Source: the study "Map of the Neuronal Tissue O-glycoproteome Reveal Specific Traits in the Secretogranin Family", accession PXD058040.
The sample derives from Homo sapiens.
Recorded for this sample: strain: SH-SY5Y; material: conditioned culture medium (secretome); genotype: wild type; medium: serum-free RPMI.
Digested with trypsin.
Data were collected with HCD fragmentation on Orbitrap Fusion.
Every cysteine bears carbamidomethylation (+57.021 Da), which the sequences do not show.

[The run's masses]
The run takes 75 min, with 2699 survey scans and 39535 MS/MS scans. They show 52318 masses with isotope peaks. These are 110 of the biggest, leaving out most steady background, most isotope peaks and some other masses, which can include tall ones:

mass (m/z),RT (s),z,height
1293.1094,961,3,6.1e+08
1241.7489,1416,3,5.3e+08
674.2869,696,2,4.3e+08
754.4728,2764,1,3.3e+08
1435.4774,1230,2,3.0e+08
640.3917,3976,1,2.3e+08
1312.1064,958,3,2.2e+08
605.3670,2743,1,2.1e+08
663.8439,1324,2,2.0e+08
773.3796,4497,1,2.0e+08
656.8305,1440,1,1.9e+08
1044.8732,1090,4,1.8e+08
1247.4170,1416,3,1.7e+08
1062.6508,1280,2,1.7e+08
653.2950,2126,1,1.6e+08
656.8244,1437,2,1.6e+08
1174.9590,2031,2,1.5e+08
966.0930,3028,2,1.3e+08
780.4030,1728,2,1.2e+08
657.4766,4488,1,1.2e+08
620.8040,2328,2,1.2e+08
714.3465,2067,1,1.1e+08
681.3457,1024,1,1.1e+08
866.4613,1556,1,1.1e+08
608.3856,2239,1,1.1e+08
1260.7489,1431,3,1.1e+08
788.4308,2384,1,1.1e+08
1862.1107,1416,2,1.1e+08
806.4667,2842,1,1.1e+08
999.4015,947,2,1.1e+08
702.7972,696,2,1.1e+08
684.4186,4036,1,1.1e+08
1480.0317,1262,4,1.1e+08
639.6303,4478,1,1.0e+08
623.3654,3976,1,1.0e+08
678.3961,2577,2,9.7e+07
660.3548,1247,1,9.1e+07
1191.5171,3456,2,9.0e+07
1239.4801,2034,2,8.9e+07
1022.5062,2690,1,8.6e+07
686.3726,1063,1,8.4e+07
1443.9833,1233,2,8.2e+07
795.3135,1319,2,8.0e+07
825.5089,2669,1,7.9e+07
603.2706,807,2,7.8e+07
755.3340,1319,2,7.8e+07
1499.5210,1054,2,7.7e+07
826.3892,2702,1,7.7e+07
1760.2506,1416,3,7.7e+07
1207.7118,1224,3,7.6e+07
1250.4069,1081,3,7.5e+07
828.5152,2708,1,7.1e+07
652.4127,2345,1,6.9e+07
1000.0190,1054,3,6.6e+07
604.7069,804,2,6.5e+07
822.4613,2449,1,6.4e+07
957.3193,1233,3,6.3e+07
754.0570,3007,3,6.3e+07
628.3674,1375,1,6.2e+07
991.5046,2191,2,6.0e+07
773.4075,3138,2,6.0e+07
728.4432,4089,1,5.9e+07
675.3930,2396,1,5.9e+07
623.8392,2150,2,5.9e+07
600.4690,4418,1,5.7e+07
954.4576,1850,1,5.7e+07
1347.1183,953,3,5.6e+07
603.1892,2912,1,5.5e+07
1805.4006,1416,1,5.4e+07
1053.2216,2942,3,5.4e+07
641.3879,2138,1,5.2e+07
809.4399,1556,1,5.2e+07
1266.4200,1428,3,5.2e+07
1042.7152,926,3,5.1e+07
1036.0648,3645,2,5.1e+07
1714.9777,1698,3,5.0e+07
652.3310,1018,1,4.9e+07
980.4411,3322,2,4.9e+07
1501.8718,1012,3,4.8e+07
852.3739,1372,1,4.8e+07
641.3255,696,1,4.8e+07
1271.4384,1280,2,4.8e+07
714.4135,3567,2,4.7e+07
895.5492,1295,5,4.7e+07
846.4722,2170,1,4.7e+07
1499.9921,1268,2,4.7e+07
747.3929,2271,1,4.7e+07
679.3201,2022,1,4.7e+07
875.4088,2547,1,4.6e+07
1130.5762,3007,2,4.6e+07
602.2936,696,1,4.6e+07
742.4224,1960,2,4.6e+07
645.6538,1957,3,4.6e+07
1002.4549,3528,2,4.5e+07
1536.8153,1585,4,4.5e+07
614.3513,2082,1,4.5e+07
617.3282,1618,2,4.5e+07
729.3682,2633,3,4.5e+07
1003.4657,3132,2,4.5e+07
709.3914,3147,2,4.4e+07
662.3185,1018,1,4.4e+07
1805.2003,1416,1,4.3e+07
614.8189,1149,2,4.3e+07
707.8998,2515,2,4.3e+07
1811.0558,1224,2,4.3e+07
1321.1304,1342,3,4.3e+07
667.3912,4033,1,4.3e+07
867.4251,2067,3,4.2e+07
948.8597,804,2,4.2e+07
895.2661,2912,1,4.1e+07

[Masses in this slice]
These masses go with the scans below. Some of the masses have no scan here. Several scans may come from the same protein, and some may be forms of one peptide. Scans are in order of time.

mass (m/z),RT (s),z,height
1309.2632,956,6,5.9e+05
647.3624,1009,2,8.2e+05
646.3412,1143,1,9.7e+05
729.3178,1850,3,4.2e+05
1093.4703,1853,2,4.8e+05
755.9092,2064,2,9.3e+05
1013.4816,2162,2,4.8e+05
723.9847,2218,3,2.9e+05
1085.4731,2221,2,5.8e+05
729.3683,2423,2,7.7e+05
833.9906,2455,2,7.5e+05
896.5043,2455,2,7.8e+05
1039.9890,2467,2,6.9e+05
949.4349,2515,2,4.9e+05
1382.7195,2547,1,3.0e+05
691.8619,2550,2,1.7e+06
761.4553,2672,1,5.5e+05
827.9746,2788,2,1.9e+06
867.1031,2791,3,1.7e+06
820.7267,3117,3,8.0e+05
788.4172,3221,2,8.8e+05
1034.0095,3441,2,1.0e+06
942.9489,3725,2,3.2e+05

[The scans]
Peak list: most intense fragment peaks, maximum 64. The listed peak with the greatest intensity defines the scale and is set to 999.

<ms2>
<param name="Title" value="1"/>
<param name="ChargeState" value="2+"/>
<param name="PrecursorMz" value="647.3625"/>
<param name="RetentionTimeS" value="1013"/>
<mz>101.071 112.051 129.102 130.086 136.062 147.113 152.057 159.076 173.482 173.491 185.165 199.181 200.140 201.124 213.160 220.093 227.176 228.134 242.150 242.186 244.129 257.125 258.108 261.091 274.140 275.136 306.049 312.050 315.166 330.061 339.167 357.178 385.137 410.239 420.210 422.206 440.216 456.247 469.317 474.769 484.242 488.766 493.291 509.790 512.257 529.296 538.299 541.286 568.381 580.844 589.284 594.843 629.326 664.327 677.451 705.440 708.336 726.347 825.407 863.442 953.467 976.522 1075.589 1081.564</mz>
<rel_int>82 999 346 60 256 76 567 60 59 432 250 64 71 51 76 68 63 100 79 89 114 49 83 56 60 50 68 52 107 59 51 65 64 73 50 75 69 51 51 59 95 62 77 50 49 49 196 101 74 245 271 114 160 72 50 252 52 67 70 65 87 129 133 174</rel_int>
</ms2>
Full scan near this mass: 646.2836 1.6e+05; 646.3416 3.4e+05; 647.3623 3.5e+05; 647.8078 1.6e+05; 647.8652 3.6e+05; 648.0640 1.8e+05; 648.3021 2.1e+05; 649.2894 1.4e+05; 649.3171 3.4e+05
Shortlist:
#1 VLKQVHPDTGIS, probability 99%
Protein: Histone H2B type 1-D (H2BC5, P58876) (or a close relative)
Peaks accounted for: imm. Q = 101.071 | a(2)+ = 185.165 | y(2)-H2O+ = 201.124 | b(2)+ = 213.160 | b(4)+ = 469.317 | int(PDTGI) = 484.242 | int(KQVH) = 493.291 | b(9)++ = 509.790 | b(10)-H2O++ = 529.296 | b(10)++ = 538.299 | y(10)++ = 541.286 | b(5)+ = 568.381 | y(6)+ = 589.284 | b(11)++ = 594.843 | a(6)+ = 677.451 | b(6)+ = 705.440 | y(7)-H2O+ = 708.336 | y(7)+ = 726.347 | y(8)+ = 825.407 | y(9)+ = 953.467 | b(10)+ = 1075.589 | y(10)+ = 1081.564

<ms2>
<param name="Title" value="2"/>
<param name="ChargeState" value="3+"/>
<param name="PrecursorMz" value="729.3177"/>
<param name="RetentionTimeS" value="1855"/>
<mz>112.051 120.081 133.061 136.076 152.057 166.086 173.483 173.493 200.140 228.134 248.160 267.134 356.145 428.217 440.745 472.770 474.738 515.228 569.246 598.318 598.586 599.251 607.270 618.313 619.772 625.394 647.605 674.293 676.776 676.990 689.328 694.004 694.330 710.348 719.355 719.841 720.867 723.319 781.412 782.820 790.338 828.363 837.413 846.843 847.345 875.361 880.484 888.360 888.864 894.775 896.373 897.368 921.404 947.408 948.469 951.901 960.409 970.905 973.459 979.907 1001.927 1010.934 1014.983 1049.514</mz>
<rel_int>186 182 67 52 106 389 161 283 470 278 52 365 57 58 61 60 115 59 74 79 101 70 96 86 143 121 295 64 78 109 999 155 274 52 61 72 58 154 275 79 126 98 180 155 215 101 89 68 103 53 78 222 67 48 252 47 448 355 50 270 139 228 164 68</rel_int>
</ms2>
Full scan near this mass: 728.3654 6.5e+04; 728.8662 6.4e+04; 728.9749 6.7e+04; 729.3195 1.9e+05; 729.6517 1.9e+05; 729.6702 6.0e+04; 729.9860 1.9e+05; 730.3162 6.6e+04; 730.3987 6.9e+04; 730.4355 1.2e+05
Shortlist:
#1 NIPQM[+15.9949]SFDDTEREPDQTF, probability 75%
Protein: PITH domain-containing protein 1 (PITHD1, Q9GZP4), if the peptide is right
Peaks accounted for: imm. F = 120.081 | y(1)+ = 166.086 | a(2)+ = 200.140 | b(2)+ = 228.134 | y(2)+ = 267.134 | y(5)+ = 607.270 | precursor-H2O+++ = 723.319 | b(13)++ = 790.338 | b(15)++ = 896.373 | b(16)-NH3++ = 951.901 | b(16)++ = 960.409 | y(16)-H2O++ = 970.905 | y(16)++ = 979.907 | b(17)-H2O++ = 1001.927 | b(17)++ = 1010.934

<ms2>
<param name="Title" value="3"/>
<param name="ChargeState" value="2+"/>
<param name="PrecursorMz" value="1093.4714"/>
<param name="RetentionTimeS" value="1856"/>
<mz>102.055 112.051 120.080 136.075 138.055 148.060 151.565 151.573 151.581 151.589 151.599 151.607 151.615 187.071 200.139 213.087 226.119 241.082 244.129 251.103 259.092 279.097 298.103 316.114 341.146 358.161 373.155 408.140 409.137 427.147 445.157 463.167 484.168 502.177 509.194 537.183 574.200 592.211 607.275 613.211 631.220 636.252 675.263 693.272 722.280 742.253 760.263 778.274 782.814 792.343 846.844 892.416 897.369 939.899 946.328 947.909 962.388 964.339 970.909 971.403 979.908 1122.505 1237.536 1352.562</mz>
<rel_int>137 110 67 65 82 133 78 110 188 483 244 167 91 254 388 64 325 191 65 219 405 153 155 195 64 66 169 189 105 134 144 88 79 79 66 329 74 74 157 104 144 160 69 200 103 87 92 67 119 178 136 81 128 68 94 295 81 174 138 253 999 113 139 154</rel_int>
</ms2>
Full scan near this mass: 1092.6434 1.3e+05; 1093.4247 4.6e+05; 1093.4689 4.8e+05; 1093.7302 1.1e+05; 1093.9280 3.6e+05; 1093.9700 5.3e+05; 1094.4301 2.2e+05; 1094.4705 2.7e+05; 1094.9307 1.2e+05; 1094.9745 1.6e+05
Shortlist:
#1 NIPQM[+15.9949]SFDDTEREPDQTF, probability 90%
Protein: PITH domain-containing protein 1 (PITHD1, Q9GZP4)
Peaks accounted for: imm. E = 102.055 | imm. F = 120.080 | a(2)+ = 200.139 | int(PDQ) = 341.146 | int(PQM[+15.9949]) = 373.155 | y(5)+ = 607.275 | int(PQM[+15.9949]SFD) = 722.280 | y(7)+ = 892.416 | y(16)-CH4SO++ = 947.909 | y(16)-H2O++ = 970.909 | y(16)-NH3++ = 971.403 | y(16)++ = 979.908 | y(9)+ = 1122.505 | y(10)+ = 1237.536 | y(11)+ = 1352.562

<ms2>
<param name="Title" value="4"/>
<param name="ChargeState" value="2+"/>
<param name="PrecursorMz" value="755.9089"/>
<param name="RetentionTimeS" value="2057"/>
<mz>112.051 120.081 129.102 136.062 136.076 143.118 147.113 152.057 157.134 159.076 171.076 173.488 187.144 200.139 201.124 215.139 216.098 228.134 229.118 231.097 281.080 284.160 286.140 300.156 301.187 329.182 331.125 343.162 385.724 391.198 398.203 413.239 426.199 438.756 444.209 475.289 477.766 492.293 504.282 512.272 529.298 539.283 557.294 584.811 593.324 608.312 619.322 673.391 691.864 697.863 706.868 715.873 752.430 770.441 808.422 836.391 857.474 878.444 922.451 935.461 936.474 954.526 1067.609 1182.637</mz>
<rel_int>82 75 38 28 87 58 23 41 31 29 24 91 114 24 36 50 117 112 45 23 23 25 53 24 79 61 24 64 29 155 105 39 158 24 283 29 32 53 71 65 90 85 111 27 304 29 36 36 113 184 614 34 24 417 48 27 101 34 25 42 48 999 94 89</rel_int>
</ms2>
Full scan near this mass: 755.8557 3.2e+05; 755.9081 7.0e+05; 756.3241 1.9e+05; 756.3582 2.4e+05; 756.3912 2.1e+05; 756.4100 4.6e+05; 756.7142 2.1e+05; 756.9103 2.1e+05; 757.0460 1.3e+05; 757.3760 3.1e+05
Shortlist:
#1 TGGLDLPSPPTGASLK, probability 99%
Protein: Procollagen C-endopeptidase enhancer 1 (PCOLCE, Q15113)
Peaks accounted for: y(1)-H2O+ = 129.102 | y(1)+ = 147.113 | b(2)+ = 159.076 | int(SL) = 201.124 | b(3)+ = 216.098 | int(GGL) = 228.134 | int(LD) = 229.118 | int(GLD) = 286.140 | a(4)+ = 301.187 | b(4)+ = 329.182 | int(GGLD) = 343.162 | y(8)++ = 385.724 | b(5)-H2O+ = 426.199 | b(5)+ = 444.209 | y(5)+ = 475.289 | y(10)++ = 477.766 | a(6)+ = 529.298 | b(6)-H2O+ = 539.283 | b(6)+ = 557.294 | y(7)+ = 673.391 | y(8)-H2O+ = 752.430 | y(8)+ = 770.441 | y(9)+ = 857.474 | y(10)+ = 954.526 | y(11)+ = 1067.609 | y(12)+ = 1182.637

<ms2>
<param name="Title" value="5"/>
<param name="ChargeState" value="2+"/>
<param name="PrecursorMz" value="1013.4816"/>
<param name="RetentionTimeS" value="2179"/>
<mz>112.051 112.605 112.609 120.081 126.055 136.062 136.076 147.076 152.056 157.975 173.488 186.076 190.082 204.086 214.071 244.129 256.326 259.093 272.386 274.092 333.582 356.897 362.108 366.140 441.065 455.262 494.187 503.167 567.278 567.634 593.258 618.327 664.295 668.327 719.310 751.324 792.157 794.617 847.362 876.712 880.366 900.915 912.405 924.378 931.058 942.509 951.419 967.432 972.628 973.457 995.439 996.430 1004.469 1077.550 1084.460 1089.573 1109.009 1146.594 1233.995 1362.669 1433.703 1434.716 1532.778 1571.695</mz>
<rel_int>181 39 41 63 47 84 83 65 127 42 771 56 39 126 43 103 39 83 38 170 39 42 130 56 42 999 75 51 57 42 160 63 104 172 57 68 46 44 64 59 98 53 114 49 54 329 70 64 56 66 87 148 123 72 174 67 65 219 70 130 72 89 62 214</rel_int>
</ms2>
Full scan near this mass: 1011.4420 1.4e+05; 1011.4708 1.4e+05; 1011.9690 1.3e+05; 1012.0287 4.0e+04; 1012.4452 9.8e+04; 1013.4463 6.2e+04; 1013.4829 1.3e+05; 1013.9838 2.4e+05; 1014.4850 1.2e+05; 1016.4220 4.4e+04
Shortlist:
#1 GESGYVASEGFPNLYPPNK, probability 99%
Protein: Procollagen C-endopeptidase enhancer 1 (PCOLCE, Q15113)
Peaks accounted for: imm. F = 120.081 | imm. Y = 136.076 | y(2)-NH3+ = 244.129 | y(4)+ = 455.262 | b(5)+ = 494.187 | b(6)+ = 593.258 | y(5)+ = 618.327 | b(7)+ = 664.295 | b(8)+ = 751.324 | b(9)+ = 880.366 | y(8)+ = 942.509 | precursor-H2O++ = 1004.469 | b(11)+ = 1084.460 | y(9)+ = 1089.573 | y(10)+ = 1146.594 | y(12)+ = 1362.669 | y(13)+ = 1433.703 | y(13)+ isotope = 1434.716 | y(14)+ = 1532.778 | b(15)+ = 1571.695

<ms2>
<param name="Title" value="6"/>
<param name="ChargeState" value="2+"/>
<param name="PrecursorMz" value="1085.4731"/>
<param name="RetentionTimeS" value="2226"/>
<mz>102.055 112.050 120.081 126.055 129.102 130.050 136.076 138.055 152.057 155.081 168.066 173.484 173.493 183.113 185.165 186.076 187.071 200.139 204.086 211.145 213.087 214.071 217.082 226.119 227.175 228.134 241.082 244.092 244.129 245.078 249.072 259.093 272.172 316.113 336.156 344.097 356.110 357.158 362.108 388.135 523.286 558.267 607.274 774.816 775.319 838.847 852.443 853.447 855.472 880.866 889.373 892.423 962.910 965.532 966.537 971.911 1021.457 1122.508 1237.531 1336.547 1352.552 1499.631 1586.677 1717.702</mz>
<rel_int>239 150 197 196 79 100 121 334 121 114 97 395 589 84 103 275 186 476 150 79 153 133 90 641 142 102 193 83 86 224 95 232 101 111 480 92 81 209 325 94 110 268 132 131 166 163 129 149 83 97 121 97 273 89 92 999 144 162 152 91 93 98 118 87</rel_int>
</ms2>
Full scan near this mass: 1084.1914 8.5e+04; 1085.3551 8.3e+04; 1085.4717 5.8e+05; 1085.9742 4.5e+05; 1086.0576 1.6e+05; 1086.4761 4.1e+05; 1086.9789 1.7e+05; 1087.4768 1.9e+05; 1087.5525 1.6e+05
Compared with scan 3, the neutral mass is about 16.00 Da lighter. Shared peaks include scan 3's y(5)+, y(7)+, y(9)+, y(10)+ and y(11)+. Shifted by that mass, divided by the ion's charge: that scan's y(16)++ to 971.911.
Shortlist:
#1 NIPQMSFDDTEREPDQTF, probability 99%
Protein: PITH domain-containing protein 1 (PITHD1, Q9GZP4)
Peaks accounted for: imm. E = 102.055 | imm. F = 120.081 | a(2)+ = 200.139 | b(2)+ = 228.134 | int(PQM) = 357.158 | y(5)+ = 607.274 | y(7)+ = 892.423 | y(16)-H2O++ = 962.910 | y(16)++ = 971.911 | y(8)+ = 1021.457 | y(9)+ = 1122.508 | y(10)+ = 1237.531 | y(11)+ = 1352.552 | y(12)+ = 1499.631 | y(13)+ = 1586.677 | y(14)+ = 1717.702

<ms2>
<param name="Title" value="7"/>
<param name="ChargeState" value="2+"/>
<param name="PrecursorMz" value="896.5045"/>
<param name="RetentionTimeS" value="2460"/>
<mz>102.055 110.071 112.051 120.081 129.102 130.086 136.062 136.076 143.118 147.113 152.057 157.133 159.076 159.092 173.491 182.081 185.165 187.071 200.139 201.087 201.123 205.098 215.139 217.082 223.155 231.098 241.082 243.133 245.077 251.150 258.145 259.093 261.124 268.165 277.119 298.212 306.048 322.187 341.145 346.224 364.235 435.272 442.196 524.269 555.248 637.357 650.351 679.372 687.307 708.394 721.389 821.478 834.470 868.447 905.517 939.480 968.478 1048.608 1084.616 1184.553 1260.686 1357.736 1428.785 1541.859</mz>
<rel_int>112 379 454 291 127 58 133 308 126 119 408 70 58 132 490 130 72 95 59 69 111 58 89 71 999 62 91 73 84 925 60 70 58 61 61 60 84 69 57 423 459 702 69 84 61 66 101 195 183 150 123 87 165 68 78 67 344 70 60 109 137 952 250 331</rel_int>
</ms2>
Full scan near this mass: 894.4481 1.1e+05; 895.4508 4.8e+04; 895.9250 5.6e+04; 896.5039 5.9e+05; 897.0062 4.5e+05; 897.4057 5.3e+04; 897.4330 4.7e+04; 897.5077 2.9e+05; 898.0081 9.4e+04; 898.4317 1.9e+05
Shortlist:
#1 HIIAPPDQVIALTFEK, probability 99%
Protein: Procollagen C-endopeptidase enhancer 1 (PCOLCE, Q15113)
Peaks accounted for: imm. E = 102.055 | imm. H = 110.071 | imm. F = 120.081 | y(1)-H2O+ = 129.102 | y(1)-NH3+ = 130.086 | y(1)+ = 147.113 | int(LT) = 215.139 | a(2)+ = 223.155 | b(2)+ = 251.150 | y(2)-H2O+ = 258.145 | int(FE) = 277.119 | int(IIA) = 298.212 | int(PDQ) = 341.145 | b(3)-H2O+ = 346.224 | b(3)+ = 364.235 | b(4)+ = 435.272 | y(4)+ = 524.269 | y(5)+ = 637.357 | int(PPDQVI) = 650.351 | y(12)++ = 679.372 | y(6)+ = 708.394 | y(7)+ = 821.478 | y(9)+ = 1048.608 | b(10)+ = 1084.616 | y(11)+ = 1260.686 | y(12)+ = 1357.736 | y(13)+ = 1428.785 | y(14)+ = 1541.859

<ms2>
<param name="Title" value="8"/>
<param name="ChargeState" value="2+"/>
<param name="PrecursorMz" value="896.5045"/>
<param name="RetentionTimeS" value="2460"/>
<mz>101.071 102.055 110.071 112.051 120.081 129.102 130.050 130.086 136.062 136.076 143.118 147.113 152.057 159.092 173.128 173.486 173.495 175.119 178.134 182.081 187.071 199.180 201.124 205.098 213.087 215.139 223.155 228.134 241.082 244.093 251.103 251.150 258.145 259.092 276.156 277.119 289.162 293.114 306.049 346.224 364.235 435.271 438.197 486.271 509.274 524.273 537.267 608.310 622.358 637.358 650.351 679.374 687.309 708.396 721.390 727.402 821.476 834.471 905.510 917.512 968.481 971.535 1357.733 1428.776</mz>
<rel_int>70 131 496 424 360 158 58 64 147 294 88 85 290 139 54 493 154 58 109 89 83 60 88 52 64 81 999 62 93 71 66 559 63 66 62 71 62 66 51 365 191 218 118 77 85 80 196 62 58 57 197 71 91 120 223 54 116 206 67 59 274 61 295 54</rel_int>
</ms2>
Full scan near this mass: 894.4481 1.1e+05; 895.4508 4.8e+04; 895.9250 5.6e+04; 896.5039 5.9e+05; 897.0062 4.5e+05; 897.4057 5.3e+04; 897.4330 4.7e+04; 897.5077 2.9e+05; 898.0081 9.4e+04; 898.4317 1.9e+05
Same precursor as scan 7 and at about the same time. Shared peaks include scan 7's y(1)+, y(4)+, y(5)+, y(6)+, y(7)+, y(12)+, y(12)++ and y(13)+.
Shortlist:
#1 HIIAPPDQVIALTFEK, probability 99%
Protein: Procollagen C-endopeptidase enhancer 1 (PCOLCE, Q15113)
Peaks accounted for: imm. Q = 101.071 | imm. E = 102.055 | imm. H = 110.071 | imm. F = 120.081 | y(1)-H2O+ = 129.102 | y(1)-NH3+ = 130.086 | y(1)+ = 147.113 | int(PD) = 213.087 | int(LT) = 215.139 | a(2)+ = 223.155 | int(QV) = 228.134 | int(DQ) = 244.093 | b(2)+ = 251.150 | y(2)-H2O+ = 258.145 | y(2)+ = 276.156 | int(FE) = 277.119 | b(3)-H2O+ = 346.224 | b(3)+ = 364.235 | b(4)+ = 435.271 | int(PPDQ) = 438.197 | b(9)++ = 486.271 | y(4)+ = 524.273 | int(PPDQV) = 537.267 | y(5)+ = 637.358 | int(PPDQVI) = 650.351 | y(12)++ = 679.374 | y(6)+ = 708.396 | y(7)+ = 821.476 | b(9)+ = 971.535 | y(12)+ = 1357.733 | y(13)+ = 1428.776

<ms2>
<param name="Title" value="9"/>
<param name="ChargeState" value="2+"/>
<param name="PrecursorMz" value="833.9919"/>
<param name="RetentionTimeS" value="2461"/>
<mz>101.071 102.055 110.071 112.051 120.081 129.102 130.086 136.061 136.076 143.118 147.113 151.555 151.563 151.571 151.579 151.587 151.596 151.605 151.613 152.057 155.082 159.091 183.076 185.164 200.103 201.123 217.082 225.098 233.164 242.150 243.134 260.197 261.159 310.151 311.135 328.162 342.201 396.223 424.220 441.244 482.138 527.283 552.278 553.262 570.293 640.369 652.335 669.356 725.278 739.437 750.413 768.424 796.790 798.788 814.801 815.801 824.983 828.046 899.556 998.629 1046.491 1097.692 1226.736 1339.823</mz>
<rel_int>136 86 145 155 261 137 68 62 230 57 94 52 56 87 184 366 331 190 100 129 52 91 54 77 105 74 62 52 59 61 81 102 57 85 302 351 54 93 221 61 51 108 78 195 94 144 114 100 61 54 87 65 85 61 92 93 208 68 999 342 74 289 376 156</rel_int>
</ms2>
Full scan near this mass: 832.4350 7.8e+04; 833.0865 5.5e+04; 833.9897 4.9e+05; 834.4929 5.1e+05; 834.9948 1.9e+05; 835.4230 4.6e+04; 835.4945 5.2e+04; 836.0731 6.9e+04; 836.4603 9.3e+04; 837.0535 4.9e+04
Shortlist:
#1 QAQIEVVPSASALIIK, probability 99%
Protein: Large ribosomal subunit protein uL11 (RPL12, P30050)
Peaks accounted for: a(1)+ = 101.071 | imm. E = 102.055 | y(1)-H2O+ = 129.102 | y(1)-NH3+ = 130.086 | y(1)+ = 147.113 | b(2)-NH3+ = 183.076 | b(2)+ = 200.103 | int(QI) = 242.150 | int(IE) = 243.134 | y(2)+ = 260.197 | b(3)-H2O+ = 310.151 | b(3)-NH3+ = 311.135 | b(3)+ = 328.162 | int(IEV) = 342.201 | b(4)-NH3+ = 424.220 | b(4)+ = 441.244 | int(PSASAL) = 527.283 | b(5)-H2O+ = 552.278 | b(5)-NH3+ = 553.262 | b(5)+ = 570.293 | b(6)-NH3+ = 652.335 | b(6)+ = 669.356 | b(7)-H2O+ = 750.413 | b(7)+ = 768.424 | precursor-H2O++ = 824.983 | y(9)+ = 899.556 | y(10)+ = 998.629 | y(11)+ = 1097.692 | y(12)+ = 1226.736 | y(13)+ = 1339.823

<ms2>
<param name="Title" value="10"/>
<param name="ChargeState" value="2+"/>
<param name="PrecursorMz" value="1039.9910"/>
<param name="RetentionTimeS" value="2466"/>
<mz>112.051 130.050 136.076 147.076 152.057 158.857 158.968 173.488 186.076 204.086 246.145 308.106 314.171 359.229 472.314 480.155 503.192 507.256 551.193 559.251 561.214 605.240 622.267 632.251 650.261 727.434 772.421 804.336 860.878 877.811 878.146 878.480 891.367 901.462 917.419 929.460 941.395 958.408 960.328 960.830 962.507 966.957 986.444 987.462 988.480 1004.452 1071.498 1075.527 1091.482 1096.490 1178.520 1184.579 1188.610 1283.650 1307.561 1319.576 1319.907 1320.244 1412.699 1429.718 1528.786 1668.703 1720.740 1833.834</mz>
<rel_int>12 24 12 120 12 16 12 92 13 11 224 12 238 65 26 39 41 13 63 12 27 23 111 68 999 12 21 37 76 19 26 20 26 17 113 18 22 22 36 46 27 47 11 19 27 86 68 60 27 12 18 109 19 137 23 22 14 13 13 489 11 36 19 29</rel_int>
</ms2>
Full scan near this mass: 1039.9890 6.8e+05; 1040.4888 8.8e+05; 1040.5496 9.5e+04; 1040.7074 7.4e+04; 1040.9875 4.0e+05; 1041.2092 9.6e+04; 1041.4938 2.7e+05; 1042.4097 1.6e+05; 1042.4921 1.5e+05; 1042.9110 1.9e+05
Shortlist:
#1 FCGDAVPGSISSEGNELLVQ, probability 99%
Protein: Procollagen C-endopeptidase enhancer 1 (PCOLCE, Q15113)
Peaks accounted for: y(1)-NH3+ = 130.050 | y(1)+ = 147.076 | y(2)+ = 246.145 | b(2)+ = 308.106 | y(3)+ = 359.229 | y(4)+ = 472.314 | b(4)+ = 480.155 | b(5)+ = 551.193 | a(6)+ = 622.267 | b(6)-H2O+ = 632.251 | b(6)+ = 650.261 | y(7)+ = 772.421 | b(8)+ = 804.336 | b(9)+ = 891.367 | y(8)+ = 901.462 | b(10)-H2O+ = 986.444 | b(10)+ = 1004.452 | y(10)+ = 1075.527 | b(11)+ = 1091.482 | b(12)+ = 1178.520 | y(11)+ = 1188.610 | b(13)+ = 1307.561 | y(14)-NH3+ = 1412.699 | y(14)+ = 1429.718 | y(15)+ = 1528.786 | b(17)+ = 1720.740 | b(18)+ = 1833.834

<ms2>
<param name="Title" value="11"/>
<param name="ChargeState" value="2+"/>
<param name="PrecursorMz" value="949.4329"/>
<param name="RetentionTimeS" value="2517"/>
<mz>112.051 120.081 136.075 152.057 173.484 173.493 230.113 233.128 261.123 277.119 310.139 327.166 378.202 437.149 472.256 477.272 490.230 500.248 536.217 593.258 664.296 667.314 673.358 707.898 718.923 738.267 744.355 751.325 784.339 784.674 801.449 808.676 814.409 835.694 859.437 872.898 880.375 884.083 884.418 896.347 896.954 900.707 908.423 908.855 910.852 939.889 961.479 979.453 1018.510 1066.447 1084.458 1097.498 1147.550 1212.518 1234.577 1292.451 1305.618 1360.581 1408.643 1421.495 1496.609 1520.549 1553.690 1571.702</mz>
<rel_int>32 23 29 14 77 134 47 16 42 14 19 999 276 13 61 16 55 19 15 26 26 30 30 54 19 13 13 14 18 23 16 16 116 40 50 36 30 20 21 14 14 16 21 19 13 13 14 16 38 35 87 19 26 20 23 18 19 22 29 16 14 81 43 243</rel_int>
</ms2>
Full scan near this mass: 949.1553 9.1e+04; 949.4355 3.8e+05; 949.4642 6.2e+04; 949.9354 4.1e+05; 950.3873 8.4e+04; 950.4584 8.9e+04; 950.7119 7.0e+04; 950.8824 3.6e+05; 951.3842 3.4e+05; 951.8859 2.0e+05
Compared with scan 5, the neutral mass is about 128.10 Da lighter. The peaks in common include that scan's b(6)+, b(7)+, b(8)+, b(9)+, b(11)+ and b(15)+. Moved by the same mass: that scan's y(4)+ to 327.166 (y(3)+ here), y(5)+ to 490.230 (y(4)+ here), y(8)+ to 814.409 (y(7)+ here), y(9)+ to 961.479 (y(8)+ here), y(10)+ to 1018.510 (y(9)+ here).
Shortlist:
#1 GESGYVASEGFPNLYPPN, probability 99%
Protein: Procollagen C-endopeptidase enhancer 1 (PCOLCE, Q15113)
Peaks accounted for: imm. F = 120.081 | imm. Y = 136.075 | y(2)+ = 230.113 | int(YP-CO) = 233.128 | int(YP) = 261.123 | y(3)-NH3+ = 310.139 | y(3)+ = 327.166 | int(FPNL) = 472.256 | y(4)+ = 490.230 | b(6)+ = 593.258 | b(7)+ = 664.296 | b(8)+ = 751.325 | y(7)+ = 814.409 | b(9)+ = 880.375 | y(8)+ = 961.479 | y(9)+ = 1018.510 | b(11)-H2O+ = 1066.447 | b(11)+ = 1084.458 | y(10)+ = 1147.550 | y(11)+ = 1234.577 | y(12)+ = 1305.618 | b(14)+ = 1408.643 | b(15)-H2O+ = 1553.690 | b(15)+ = 1571.702

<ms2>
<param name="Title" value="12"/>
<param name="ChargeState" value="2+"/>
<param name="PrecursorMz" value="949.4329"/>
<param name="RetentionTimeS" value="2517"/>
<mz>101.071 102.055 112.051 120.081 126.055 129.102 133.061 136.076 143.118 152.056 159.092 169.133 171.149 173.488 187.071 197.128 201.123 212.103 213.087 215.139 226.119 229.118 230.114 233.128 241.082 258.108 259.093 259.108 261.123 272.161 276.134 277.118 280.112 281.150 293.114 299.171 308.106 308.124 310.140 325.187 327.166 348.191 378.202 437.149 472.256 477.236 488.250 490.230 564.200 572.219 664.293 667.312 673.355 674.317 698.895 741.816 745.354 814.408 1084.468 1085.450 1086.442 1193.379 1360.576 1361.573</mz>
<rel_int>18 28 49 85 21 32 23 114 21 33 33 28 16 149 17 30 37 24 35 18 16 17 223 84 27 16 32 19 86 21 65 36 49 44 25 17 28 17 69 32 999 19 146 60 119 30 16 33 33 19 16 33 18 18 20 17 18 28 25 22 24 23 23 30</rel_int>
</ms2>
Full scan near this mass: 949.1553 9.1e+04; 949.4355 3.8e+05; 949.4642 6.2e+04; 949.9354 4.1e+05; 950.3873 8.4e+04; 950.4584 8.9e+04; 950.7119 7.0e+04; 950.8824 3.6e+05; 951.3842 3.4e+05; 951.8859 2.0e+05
Same precursor as scan 11 and at about the same time. Shared peaks include that scan's b(7)+, b(11)+, y(2)+, y(3)+, y(4)+ and y(7)+.
Shortlist:
#1 GESGYVASEGFPNLYPPN, probability 90%
Protein: Procollagen C-endopeptidase enhancer 1 (PCOLCE, Q15113)
Peaks accounted for: imm. E = 102.055 | imm. F = 120.081 | y(1)+ = 133.061 | imm. Y = 136.076 | b(2)+ = 187.071 | y(2)-H2O+ = 212.103 | y(2)-NH3+ = 213.087 | y(2)+ = 230.114 | int(YP-CO) = 233.128 | int(YP) = 261.123 | int(SGY) = 308.124 | y(3)-NH3+ = 310.140 | int(PNL) = 325.187 | y(3)+ = 327.166 | int(FPNL) = 472.256 | int(PNLY) = 488.250 | y(4)+ = 490.230 | b(7)+ = 664.293 | y(7)+ = 814.408 | b(11)+ = 1084.468

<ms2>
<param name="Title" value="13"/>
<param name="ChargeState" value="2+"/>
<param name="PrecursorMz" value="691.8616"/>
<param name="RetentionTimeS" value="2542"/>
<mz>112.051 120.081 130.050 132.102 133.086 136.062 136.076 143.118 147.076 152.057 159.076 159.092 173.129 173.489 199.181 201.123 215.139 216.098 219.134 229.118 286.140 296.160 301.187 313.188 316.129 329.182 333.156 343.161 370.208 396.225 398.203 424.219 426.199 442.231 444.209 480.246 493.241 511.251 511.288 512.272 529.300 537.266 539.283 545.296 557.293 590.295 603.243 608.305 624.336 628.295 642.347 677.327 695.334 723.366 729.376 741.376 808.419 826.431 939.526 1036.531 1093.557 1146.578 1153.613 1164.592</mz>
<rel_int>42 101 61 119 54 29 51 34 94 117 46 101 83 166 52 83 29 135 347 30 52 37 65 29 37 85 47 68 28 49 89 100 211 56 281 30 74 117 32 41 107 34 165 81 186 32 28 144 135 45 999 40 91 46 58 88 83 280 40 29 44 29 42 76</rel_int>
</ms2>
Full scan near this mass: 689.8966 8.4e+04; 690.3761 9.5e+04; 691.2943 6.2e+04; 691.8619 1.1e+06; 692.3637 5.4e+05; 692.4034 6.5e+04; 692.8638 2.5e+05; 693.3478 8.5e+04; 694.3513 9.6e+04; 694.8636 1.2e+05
Compared with scan 4, this peptide measures about 128.09 Da lighter. Shared peaks include that scan's b(2)+, b(3)+, b(4)+, b(5)+ and b(6)+. Moved by the same mass: that scan's y(7)+ to 545.296 (y(6)+ here), y(8)+ to 642.347 (y(7)+ here), y(9)+ to 729.376 (y(8)+ here), y(10)+ to 826.431 (y(9)+ here).
Shortlist:
#1 TGGLDLPSPPTGASL, probability 99%
Protein: Procollagen C-endopeptidase enhancer 1 (PCOLCE, Q15113)
Peaks accounted for: y(1)+ = 132.102 | b(2)+ = 159.076 | y(2)-H2O+ = 201.123 | b(3)+ = 216.098 | y(2)+ = 219.134 | int(LD) = 229.118 | int(GLD) = 286.140 | int(PPT) = 296.160 | a(4)+ = 301.187 | b(4)+ = 329.182 | int(GGLD) = 343.161 | int(PPTGA) = 424.219 | b(5)-H2O+ = 426.199 | b(5)+ = 444.209 | int(PSPPT) = 480.246 | int(PPTGAS) = 511.251 | a(6)+ = 529.300 | int(PSPPTG) = 537.266 | b(6)-H2O+ = 539.283 | y(6)+ = 545.296 | b(6)+ = 557.293 | y(7)-H2O+ = 624.336 | y(7)+ = 642.347 | b(8)-H2O+ = 723.366 | y(8)+ = 729.376 | b(8)+ = 741.376 | y(9)-H2O+ = 808.419 | y(9)+ = 826.431 | b(11)+ = 1036.531 | b(12)+ = 1093.557 | b(13)-H2O+ = 1146.578 | b(13)+ = 1164.592

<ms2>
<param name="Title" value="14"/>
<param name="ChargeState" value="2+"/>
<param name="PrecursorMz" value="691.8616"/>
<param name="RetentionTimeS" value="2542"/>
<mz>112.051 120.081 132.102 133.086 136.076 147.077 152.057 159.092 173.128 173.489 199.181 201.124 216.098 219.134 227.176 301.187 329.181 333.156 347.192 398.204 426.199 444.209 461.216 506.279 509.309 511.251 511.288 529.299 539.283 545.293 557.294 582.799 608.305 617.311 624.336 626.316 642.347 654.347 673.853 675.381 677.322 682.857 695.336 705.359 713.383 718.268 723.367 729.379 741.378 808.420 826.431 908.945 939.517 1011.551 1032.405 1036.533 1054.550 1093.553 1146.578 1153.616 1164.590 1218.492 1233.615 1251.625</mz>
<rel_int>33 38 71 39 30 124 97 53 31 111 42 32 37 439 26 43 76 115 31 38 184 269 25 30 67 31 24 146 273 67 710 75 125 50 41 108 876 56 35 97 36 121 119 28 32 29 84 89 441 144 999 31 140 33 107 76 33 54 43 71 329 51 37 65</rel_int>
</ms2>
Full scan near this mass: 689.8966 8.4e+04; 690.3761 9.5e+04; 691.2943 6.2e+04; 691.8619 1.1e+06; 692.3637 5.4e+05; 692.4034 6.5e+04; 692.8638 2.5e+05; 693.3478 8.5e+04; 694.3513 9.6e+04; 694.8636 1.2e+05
The same precursor as scan 13 and at about the same time. Recurring here: scan 13's b(12)+, b(13)+, y(1)+, y(2)+, y(6)+, y(7)+, y(8)+ and y(9)+.
Shortlist:
#1 TGGLDLPSPPTGASL, probability 99%
Protein: Procollagen C-endopeptidase enhancer 1 (PCOLCE, Q15113)
Peaks accounted for: y(1)+ = 132.102 | y(2)-H2O+ = 201.124 | b(3)+ = 216.098 | y(2)+ = 219.134 | a(4)+ = 301.187 | b(4)+ = 329.181 | y(4)+ = 347.192 | b(5)-H2O+ = 426.199 | b(5)+ = 444.209 | int(PPTGAS) = 511.251 | a(6)+ = 529.299 | b(6)-H2O+ = 539.283 | y(6)+ = 545.293 | b(6)+ = 557.294 | y(7)-H2O+ = 624.336 | y(7)+ = 642.347 | b(7)+ = 654.347 | precursor-H2O++ = 682.857 | a(8)+ = 713.383 | b(8)-H2O+ = 723.367 | y(8)+ = 729.379 | b(8)+ = 741.378 | y(9)-H2O+ = 808.420 | y(9)+ = 826.431 | y(10)+ = 939.517 | b(11)+ = 1036.533 | y(11)+ = 1054.550 | b(12)+ = 1093.553 | b(13)-H2O+ = 1146.578 | b(13)+ = 1164.590 | b(14)-H2O+ = 1233.615 | b(14)+ = 1251.625

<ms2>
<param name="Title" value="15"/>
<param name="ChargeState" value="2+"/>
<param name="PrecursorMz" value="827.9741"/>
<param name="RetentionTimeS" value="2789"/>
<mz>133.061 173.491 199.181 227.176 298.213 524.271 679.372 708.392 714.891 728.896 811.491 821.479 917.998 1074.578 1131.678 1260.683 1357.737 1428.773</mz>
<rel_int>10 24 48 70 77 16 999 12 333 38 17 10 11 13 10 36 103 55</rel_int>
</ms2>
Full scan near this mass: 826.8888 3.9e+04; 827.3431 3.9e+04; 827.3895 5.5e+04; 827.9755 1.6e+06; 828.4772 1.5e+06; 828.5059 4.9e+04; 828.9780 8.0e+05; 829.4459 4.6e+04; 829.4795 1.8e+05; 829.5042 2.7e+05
Compared with scan 7, this peptide measures about 137.06 Da lighter. Recurring here: that scan's y(4)+, y(6)+, y(7)+, y(11)+, y(12)+, y(12)++ and y(13)+. Moved by the same mass: scan 7's b(3)+ to 227.176 (b(2)+ here), b(4)+ to 298.213 (b(3)+ here).
Shortlist:
#1 IIAPPDQVIALTFEK, probability 90%
Protein: Procollagen C-endopeptidase enhancer 1 (PCOLCE, Q15113)
Peaks accounted for: a(2)+ = 199.181 | b(2)+ = 227.176 | b(3)+ = 298.213 | y(4)+ = 524.271 | y(12)++ = 679.372 | y(6)+ = 708.392 | y(13)++ = 714.891 | y(7)+ = 821.479 | b(11)+ = 1131.678 | y(11)+ = 1260.683 | y(12)+ = 1357.737 | y(13)+ = 1428.773

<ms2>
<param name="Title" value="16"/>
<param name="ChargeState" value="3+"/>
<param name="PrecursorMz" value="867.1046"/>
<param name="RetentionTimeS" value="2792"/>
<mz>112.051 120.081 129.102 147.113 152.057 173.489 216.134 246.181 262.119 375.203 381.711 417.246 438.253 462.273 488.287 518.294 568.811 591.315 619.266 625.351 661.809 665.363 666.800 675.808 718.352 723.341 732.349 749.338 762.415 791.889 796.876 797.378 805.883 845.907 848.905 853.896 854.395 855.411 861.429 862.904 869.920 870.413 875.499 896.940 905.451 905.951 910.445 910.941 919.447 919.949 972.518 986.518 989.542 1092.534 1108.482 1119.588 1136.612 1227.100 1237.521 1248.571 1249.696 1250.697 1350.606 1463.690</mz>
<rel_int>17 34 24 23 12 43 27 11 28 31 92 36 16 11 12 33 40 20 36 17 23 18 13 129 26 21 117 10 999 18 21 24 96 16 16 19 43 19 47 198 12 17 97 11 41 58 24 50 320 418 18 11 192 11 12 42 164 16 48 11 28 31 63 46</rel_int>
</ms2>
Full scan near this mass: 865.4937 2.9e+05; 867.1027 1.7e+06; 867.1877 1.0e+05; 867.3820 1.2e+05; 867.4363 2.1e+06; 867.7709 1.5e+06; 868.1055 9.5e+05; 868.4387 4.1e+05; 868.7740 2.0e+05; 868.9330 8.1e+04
Shortlist:
#1 SKFVESDADEELLFNIPFTGNVK, probability 99%
Protein: PITH domain-containing protein 1 (PITHD1, Q9GZP4)
Peaks accounted for: imm. F = 120.081 | y(1)-H2O+ = 129.102 | y(1)+ = 147.113 | b(2)+ = 216.134 | y(2)+ = 246.181 | int(FN) = 262.119 | int(LFN) = 375.203 | y(7)++ = 381.711 | y(4)+ = 417.246 | y(8)++ = 438.253 | b(4)+ = 462.273 | int(LLFN) = 488.287 | y(5)+ = 518.294 | y(10)++ = 568.811 | b(5)+ = 591.315 | b(11)++ = 619.266 | y(11)++ = 625.351 | y(6)+ = 665.363 | b(12)-H2O++ = 666.800 | b(12)++ = 675.808 | b(13)-H2O++ = 723.341 | b(13)++ = 732.349 | y(7)+ = 762.415 | b(14)-H2O++ = 796.876 | b(14)-NH3++ = 797.378 | b(14)++ = 805.883 | b(15)-H2O++ = 853.896 | b(15)-NH3++ = 854.395 | precursor-NH3+++ = 861.429 | b(15)++ = 862.904 | y(8)+ = 875.499 | b(16)-H2O++ = 910.445 | b(16)-NH3++ = 910.941 | b(16)++ = 919.447 | b(16)++ isotope = 919.949 | y(9)-NH3+ = 972.518 | y(9)+ = 989.542 | b(10)+ = 1108.482 | y(10)-NH3+ = 1119.588 | y(10)+ = 1136.612 | b(22)++ = 1227.100 | b(11)+ = 1237.521 | y(11)+ = 1249.696 | y(11)+ isotope = 1250.697 | b(12)+ = 1350.606 | b(13)+ = 1463.690

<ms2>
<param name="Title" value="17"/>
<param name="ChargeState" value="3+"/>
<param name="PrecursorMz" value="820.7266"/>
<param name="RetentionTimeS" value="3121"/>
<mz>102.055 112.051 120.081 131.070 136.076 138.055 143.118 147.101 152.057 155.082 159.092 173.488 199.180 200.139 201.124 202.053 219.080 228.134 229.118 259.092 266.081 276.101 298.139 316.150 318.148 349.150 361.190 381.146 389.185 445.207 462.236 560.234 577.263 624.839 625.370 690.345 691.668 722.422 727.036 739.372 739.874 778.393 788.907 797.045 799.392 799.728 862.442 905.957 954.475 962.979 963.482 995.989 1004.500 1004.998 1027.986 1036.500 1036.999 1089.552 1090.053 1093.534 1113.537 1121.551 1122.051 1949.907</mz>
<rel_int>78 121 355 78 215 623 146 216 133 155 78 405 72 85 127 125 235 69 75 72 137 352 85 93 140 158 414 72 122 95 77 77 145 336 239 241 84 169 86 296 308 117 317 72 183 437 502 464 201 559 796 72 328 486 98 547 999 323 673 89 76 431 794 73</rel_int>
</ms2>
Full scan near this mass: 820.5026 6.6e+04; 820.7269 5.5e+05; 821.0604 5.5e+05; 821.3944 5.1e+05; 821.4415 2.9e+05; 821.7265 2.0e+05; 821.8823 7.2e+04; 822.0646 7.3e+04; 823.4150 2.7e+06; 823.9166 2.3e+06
Shortlist:
#1 AM[+15.9949]GIM[+15.9949]NSFVNDIFERIAGEASR, probability 90%
Protein: Histone H2B type 1-D (H2BC5, P58876) (or a close relative)
Peaks accounted for: imm. E = 102.055 | imm. F = 120.081 | b(2)-CH4SO+ = 155.082 | b(2)+ = 219.080 | b(3)+ = 276.101 | int(M[+15.9949]GI) = 318.148 | int(NSF) = 349.150 | a(4)+ = 361.190 | b(4)+ = 389.185 | y(4)-NH3+ = 445.207 | y(4)+ = 462.236 | y(11)++ = 624.839 | y(13)++ = 739.372 | y(13)++ isotope = 739.874 | y(14)++ = 788.907 | y(21)+++ = 797.045 | precursor-CH4SO+++ = 799.392 | precursor-CH4SO+++ isotope = 799.728 | y(15)++ = 862.442 | y(16)++ = 905.957 | y(17)++ = 962.979 | y(17)++ isotope = 963.482 | y(18)-CH4SO++ = 1004.500 | y(18)-CH4SO++ isotope = 1004.998 | y(18)-NH3++ = 1027.986 | y(18)++ = 1036.500 | y(18)++ isotope = 1036.999 | y(20)-CH4SO++ = 1089.552 | y(20)-CH4SO++ isotope = 1090.053 | y(20)++ = 1121.551 | y(20)++ isotope = 1122.051

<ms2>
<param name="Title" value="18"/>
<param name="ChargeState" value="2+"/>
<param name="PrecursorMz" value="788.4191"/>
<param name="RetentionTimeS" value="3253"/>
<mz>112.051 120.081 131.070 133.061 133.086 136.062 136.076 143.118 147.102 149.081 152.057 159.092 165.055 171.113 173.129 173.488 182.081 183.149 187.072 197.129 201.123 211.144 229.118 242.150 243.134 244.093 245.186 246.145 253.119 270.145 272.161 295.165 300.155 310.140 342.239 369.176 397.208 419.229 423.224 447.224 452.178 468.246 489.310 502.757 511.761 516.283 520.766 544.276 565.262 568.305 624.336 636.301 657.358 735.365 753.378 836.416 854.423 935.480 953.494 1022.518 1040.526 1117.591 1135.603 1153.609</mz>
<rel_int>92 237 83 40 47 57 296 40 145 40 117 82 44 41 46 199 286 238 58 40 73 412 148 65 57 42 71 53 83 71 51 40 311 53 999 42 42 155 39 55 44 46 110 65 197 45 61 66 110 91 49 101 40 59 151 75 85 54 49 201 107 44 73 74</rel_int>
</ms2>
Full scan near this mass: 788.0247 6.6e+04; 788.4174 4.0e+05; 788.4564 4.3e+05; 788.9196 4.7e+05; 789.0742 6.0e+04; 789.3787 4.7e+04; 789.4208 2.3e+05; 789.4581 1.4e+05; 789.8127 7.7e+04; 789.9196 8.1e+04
Shortlist:
#1 EPGEGLAVTVSLIGAY, probability 99%
Protein: Procollagen C-endopeptidase enhancer 1 (PCOLCE, Q15113)
Peaks accounted for: imm. Y = 136.076 | y(1)+ = 182.081 | int(GLA) = 242.150 | int(GEG) = 244.093 | y(2)+ = 253.119 | int(AVT) = 272.161 | int(EGL) = 300.155 | y(3)+ = 310.140 | y(4)+ = 423.224 | b(5)-H2O+ = 452.178 | b(6)-H2O+ = 565.262 | b(7)-H2O+ = 636.301 | b(8)-H2O+ = 735.365 | b(8)+ = 753.378 | b(9)-H2O+ = 836.416 | b(9)+ = 854.423 | b(10)-H2O+ = 935.480 | b(10)+ = 953.494 | b(11)-H2O+ = 1022.518 | b(11)+ = 1040.526 | b(12)-H2O+ = 1135.603 | b(12)+ = 1153.609

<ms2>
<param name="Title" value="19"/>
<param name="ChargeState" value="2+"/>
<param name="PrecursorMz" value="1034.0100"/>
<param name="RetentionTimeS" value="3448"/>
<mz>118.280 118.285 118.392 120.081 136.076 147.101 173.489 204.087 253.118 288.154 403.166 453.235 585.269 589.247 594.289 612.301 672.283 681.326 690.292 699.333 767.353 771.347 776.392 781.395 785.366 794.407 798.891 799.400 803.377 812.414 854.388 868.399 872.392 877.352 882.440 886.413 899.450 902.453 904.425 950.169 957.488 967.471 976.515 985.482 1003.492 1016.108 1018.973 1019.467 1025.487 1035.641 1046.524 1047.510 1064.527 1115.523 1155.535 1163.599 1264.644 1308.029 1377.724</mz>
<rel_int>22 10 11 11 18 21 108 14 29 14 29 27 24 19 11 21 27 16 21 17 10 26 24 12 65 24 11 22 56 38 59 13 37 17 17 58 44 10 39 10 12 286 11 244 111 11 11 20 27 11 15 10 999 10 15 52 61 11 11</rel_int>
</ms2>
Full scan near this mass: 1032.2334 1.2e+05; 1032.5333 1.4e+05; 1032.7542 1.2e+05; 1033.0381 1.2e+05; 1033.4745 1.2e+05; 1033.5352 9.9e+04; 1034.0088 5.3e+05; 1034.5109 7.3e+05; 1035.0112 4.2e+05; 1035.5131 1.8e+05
Shortlist:
#1 ECIWTITVPEGQTVSLSF, probability 99%
Protein: Procollagen C-endopeptidase enhancer 1 (PCOLCE, Q15113)
Peaks accounted for: imm. F = 120.081 | y(2)+ = 253.118 | int(TVS) = 288.154 | b(3)+ = 403.166 | y(4)+ = 453.235 | b(4)+ = 589.247 | int(PEGQTV) = 612.301 | b(5)-H2O+ = 672.283 | b(5)+ = 690.292 | b(6)-H2O+ = 785.366 | b(6)+ = 803.377 | b(7)-H2O+ = 886.413 | b(7)+ = 904.425 | y(9)+ = 967.471 | b(8)-H2O+ = 985.482 | b(8)+ = 1003.492 | precursor-NH3++ = 1025.487 | y(10)-H2O+ = 1046.524 | y(10)-NH3+ = 1047.510 | y(10)+ = 1064.527 | y(11)+ = 1163.599 | y(12)+ = 1264.644 | y(13)+ = 1377.724

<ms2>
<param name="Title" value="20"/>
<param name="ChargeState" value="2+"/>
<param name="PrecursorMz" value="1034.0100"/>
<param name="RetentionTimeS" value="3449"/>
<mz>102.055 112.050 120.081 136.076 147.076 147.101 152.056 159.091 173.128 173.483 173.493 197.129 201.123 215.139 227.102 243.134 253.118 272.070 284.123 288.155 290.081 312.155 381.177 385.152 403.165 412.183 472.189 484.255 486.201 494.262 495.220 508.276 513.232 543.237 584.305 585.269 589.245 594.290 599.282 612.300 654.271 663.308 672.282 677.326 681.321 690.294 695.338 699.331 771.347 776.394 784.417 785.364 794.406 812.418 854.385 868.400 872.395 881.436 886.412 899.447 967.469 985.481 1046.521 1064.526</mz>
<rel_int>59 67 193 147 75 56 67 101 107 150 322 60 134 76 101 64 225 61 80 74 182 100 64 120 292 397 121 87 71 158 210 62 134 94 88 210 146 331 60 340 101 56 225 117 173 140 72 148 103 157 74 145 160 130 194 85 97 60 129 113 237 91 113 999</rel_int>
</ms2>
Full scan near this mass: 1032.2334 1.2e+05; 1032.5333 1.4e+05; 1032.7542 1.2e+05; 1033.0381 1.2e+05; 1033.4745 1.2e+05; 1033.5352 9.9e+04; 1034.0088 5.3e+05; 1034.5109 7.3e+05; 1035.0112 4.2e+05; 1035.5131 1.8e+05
The same precursor as scan 19 and at about the same time. Shared peaks include that scan's b(3)+, b(4)+, b(5)+, y(2)+, y(9)+ and y(10)+.
Shortlist:
#1 ECIWTITVPEGQTVSLSF, probability 90%
Protein: Procollagen C-endopeptidase enhancer 1 (PCOLCE, Q15113)
Peaks accounted for: a(1)+ = 102.055 | imm. F = 120.081 | imm. W = 159.091 | y(2)+ = 253.118 | b(2)-H2O+ = 272.070 | int(PEG) = 284.123 | int(TVS) = 288.155 | b(2)+ = 290.081 | b(3)-H2O+ = 385.152 | b(3)+ = 403.165 | int(PEGQ) = 412.183 | int(PEGQT) = 513.232 | b(4)+ = 589.245 | int(PEGQTV) = 612.300 | b(5)-H2O+ = 672.282 | b(5)+ = 690.294 | b(6)-H2O+ = 785.364 | b(7)-H2O+ = 886.412 | y(9)+ = 967.469 | b(8)-H2O+ = 985.481 | y(10)-H2O+ = 1046.521 | y(10)+ = 1064.526

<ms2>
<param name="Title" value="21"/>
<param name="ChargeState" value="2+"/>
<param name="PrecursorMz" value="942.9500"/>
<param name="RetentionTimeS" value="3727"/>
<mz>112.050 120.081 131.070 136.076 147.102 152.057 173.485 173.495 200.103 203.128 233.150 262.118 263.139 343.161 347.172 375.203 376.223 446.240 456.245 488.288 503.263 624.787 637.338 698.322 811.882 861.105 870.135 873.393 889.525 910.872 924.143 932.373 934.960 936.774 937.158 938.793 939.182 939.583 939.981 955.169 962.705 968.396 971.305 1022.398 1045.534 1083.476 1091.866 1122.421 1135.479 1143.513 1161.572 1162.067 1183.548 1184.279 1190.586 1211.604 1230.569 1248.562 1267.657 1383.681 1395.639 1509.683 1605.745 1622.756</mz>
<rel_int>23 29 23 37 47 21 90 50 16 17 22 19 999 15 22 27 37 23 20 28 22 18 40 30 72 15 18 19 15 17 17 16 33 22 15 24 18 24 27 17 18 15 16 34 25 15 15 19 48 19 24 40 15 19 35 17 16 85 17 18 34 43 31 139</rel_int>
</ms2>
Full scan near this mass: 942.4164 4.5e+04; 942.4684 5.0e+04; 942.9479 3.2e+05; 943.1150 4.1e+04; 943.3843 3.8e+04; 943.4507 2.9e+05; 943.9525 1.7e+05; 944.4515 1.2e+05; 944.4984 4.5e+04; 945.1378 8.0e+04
Shortlist:
#1 FVESDADEELLFNIPF, probability 90%
Protein: PITH domain-containing protein 1 (PITHD1, Q9GZP4)
Peaks accounted for: imm. F = 120.081 | int(FN) = 262.118 | y(2)+ = 263.139 | int(LFN) = 375.203 | y(3)+ = 376.223 | int(LLFN) = 488.288 | y(5)+ = 637.338 | b(9)+ = 1022.398 | b(10)+ = 1135.479 | b(11)-H2O+ = 1230.569 | b(11)+ = 1248.562 | b(12)+ = 1395.639 | b(13)+ = 1509.683 | b(14)-NH3+ = 1605.745 | b(14)+ = 1622.756

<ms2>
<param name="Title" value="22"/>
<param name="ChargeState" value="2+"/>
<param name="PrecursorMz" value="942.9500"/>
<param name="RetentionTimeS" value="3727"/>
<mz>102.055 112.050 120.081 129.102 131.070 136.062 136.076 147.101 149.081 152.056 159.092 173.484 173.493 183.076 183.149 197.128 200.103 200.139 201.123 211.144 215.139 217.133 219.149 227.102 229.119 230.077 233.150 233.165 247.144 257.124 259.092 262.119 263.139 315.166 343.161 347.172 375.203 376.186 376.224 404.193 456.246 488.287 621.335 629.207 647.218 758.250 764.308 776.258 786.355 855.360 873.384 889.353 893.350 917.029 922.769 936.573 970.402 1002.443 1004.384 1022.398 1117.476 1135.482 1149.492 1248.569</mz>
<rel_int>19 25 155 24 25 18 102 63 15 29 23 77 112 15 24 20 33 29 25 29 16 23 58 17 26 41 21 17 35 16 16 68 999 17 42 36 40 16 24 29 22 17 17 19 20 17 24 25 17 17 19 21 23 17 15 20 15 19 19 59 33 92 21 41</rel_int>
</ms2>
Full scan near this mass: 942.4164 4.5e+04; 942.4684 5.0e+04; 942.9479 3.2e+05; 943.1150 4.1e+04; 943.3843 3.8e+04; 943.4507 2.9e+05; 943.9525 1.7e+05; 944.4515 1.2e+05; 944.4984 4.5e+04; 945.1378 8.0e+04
Same precursor as scan 21 and at about the same time. Recurring here: that scan's b(9)+, b(10)+, b(11)+, y(2)+ and y(3)+.
Shortlist:
#1 FVESDADEELLFNIPF, probability 99%
Protein: PITH domain-containing protein 1 (PITHD1, Q9GZP4)
Peaks accounted for: imm. E = 102.055 | imm. F = 120.081 | int(IP-CO) = 183.149 | int(VE-CO) = 201.123 | int(IP) = 211.144 | a(2)+ = 219.149 | int(VE) = 229.119 | b(2)+ = 247.144 | int(EE) = 259.092 | int(FN) = 262.119 | y(2)+ = 263.139 | int(LFN) = 375.203 | b(3)+ = 376.186 | y(3)+ = 376.224 | int(LLFN) = 488.287 | b(7)+ = 764.308 | b(8)+ = 893.350 | b(9)-H2O+ = 1004.384 | b(9)+ = 1022.398 | b(10)-H2O+ = 1117.476 | b(10)+ = 1135.482 | b(11)+ = 1248.569

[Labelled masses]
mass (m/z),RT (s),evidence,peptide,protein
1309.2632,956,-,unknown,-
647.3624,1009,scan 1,VLKQVHPDTGIS,H2BC5 (or a close relative)
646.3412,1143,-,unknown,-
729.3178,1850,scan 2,NIPQM[+15.9949]SFDDTEREPDQTF (uncertain),"PITHD1, if the peptide is right"
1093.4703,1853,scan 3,NIPQM[+15.9949]SFDDTEREPDQTF,PITHD1
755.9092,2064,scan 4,TGGLDLPSPPTGASLK,PCOLCE
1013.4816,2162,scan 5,GESGYVASEGFPNLYPPNK,PCOLCE
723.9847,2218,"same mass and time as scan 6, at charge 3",NIPQMSFDDTEREPDQTF,PITHD1
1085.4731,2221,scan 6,NIPQMSFDDTEREPDQTF,PITHD1
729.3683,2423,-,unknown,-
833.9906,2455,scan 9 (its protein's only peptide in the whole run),QAQIEVVPSASALIIK,RPL12 (rests on one peptide)
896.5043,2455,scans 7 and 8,HIIAPPDQVIALTFEK,PCOLCE
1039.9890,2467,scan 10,FCGDAVPGSISSEGNELLVQ,PCOLCE
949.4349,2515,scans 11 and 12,GESGYVASEGFPNLYPPN,PCOLCE
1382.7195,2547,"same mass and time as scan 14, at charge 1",TGGLDLPSPPTGASL,PCOLCE
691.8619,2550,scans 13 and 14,TGGLDLPSPPTGASL,PCOLCE
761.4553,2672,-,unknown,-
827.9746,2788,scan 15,IIAPPDQVIALTFEK,PCOLCE
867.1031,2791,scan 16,SKFVESDADEELLFNIPFTGNVK,PITHD1
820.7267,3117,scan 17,AM[+15.9949]GIM[+15.9949]NSFVNDIFERIAGEASR,H2BC5 (or a close relative)
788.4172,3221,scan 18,EPGEGLAVTVSLIGAY,PCOLCE
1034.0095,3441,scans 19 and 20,ECIWTITVPEGQTVSLSF,PCOLCE
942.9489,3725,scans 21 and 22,FVESDADEELLFNIPF,PITHD1

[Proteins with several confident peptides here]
- Scans 1 and 17: 2 peptides of Histone H2B type 1-D (H2BC5, P58876). These scans cover residues 45-56 and 59-80 of its 126 residues. Each could also come from a close relative.
- Scans 3, 6, 16, 21 and 22: 3 peptides of PITH domain-containing protein 1 (PITHD1, Q9GZP4). These scans cover residues 65-87 and 110-127 of its 211 residues. Scan 2 may belong here too.
- Scans 4, 5, 7, 8, 10, 11, 12, 13, 14, 15, 18, 19 and 20: 9 peptides of Procollagen C-endopeptidase enhancer 1 (PCOLCE, Q15113). These scans cover residues 43-79, 189-204, 235-254, 349-364 and 366-381 of its 449 residues.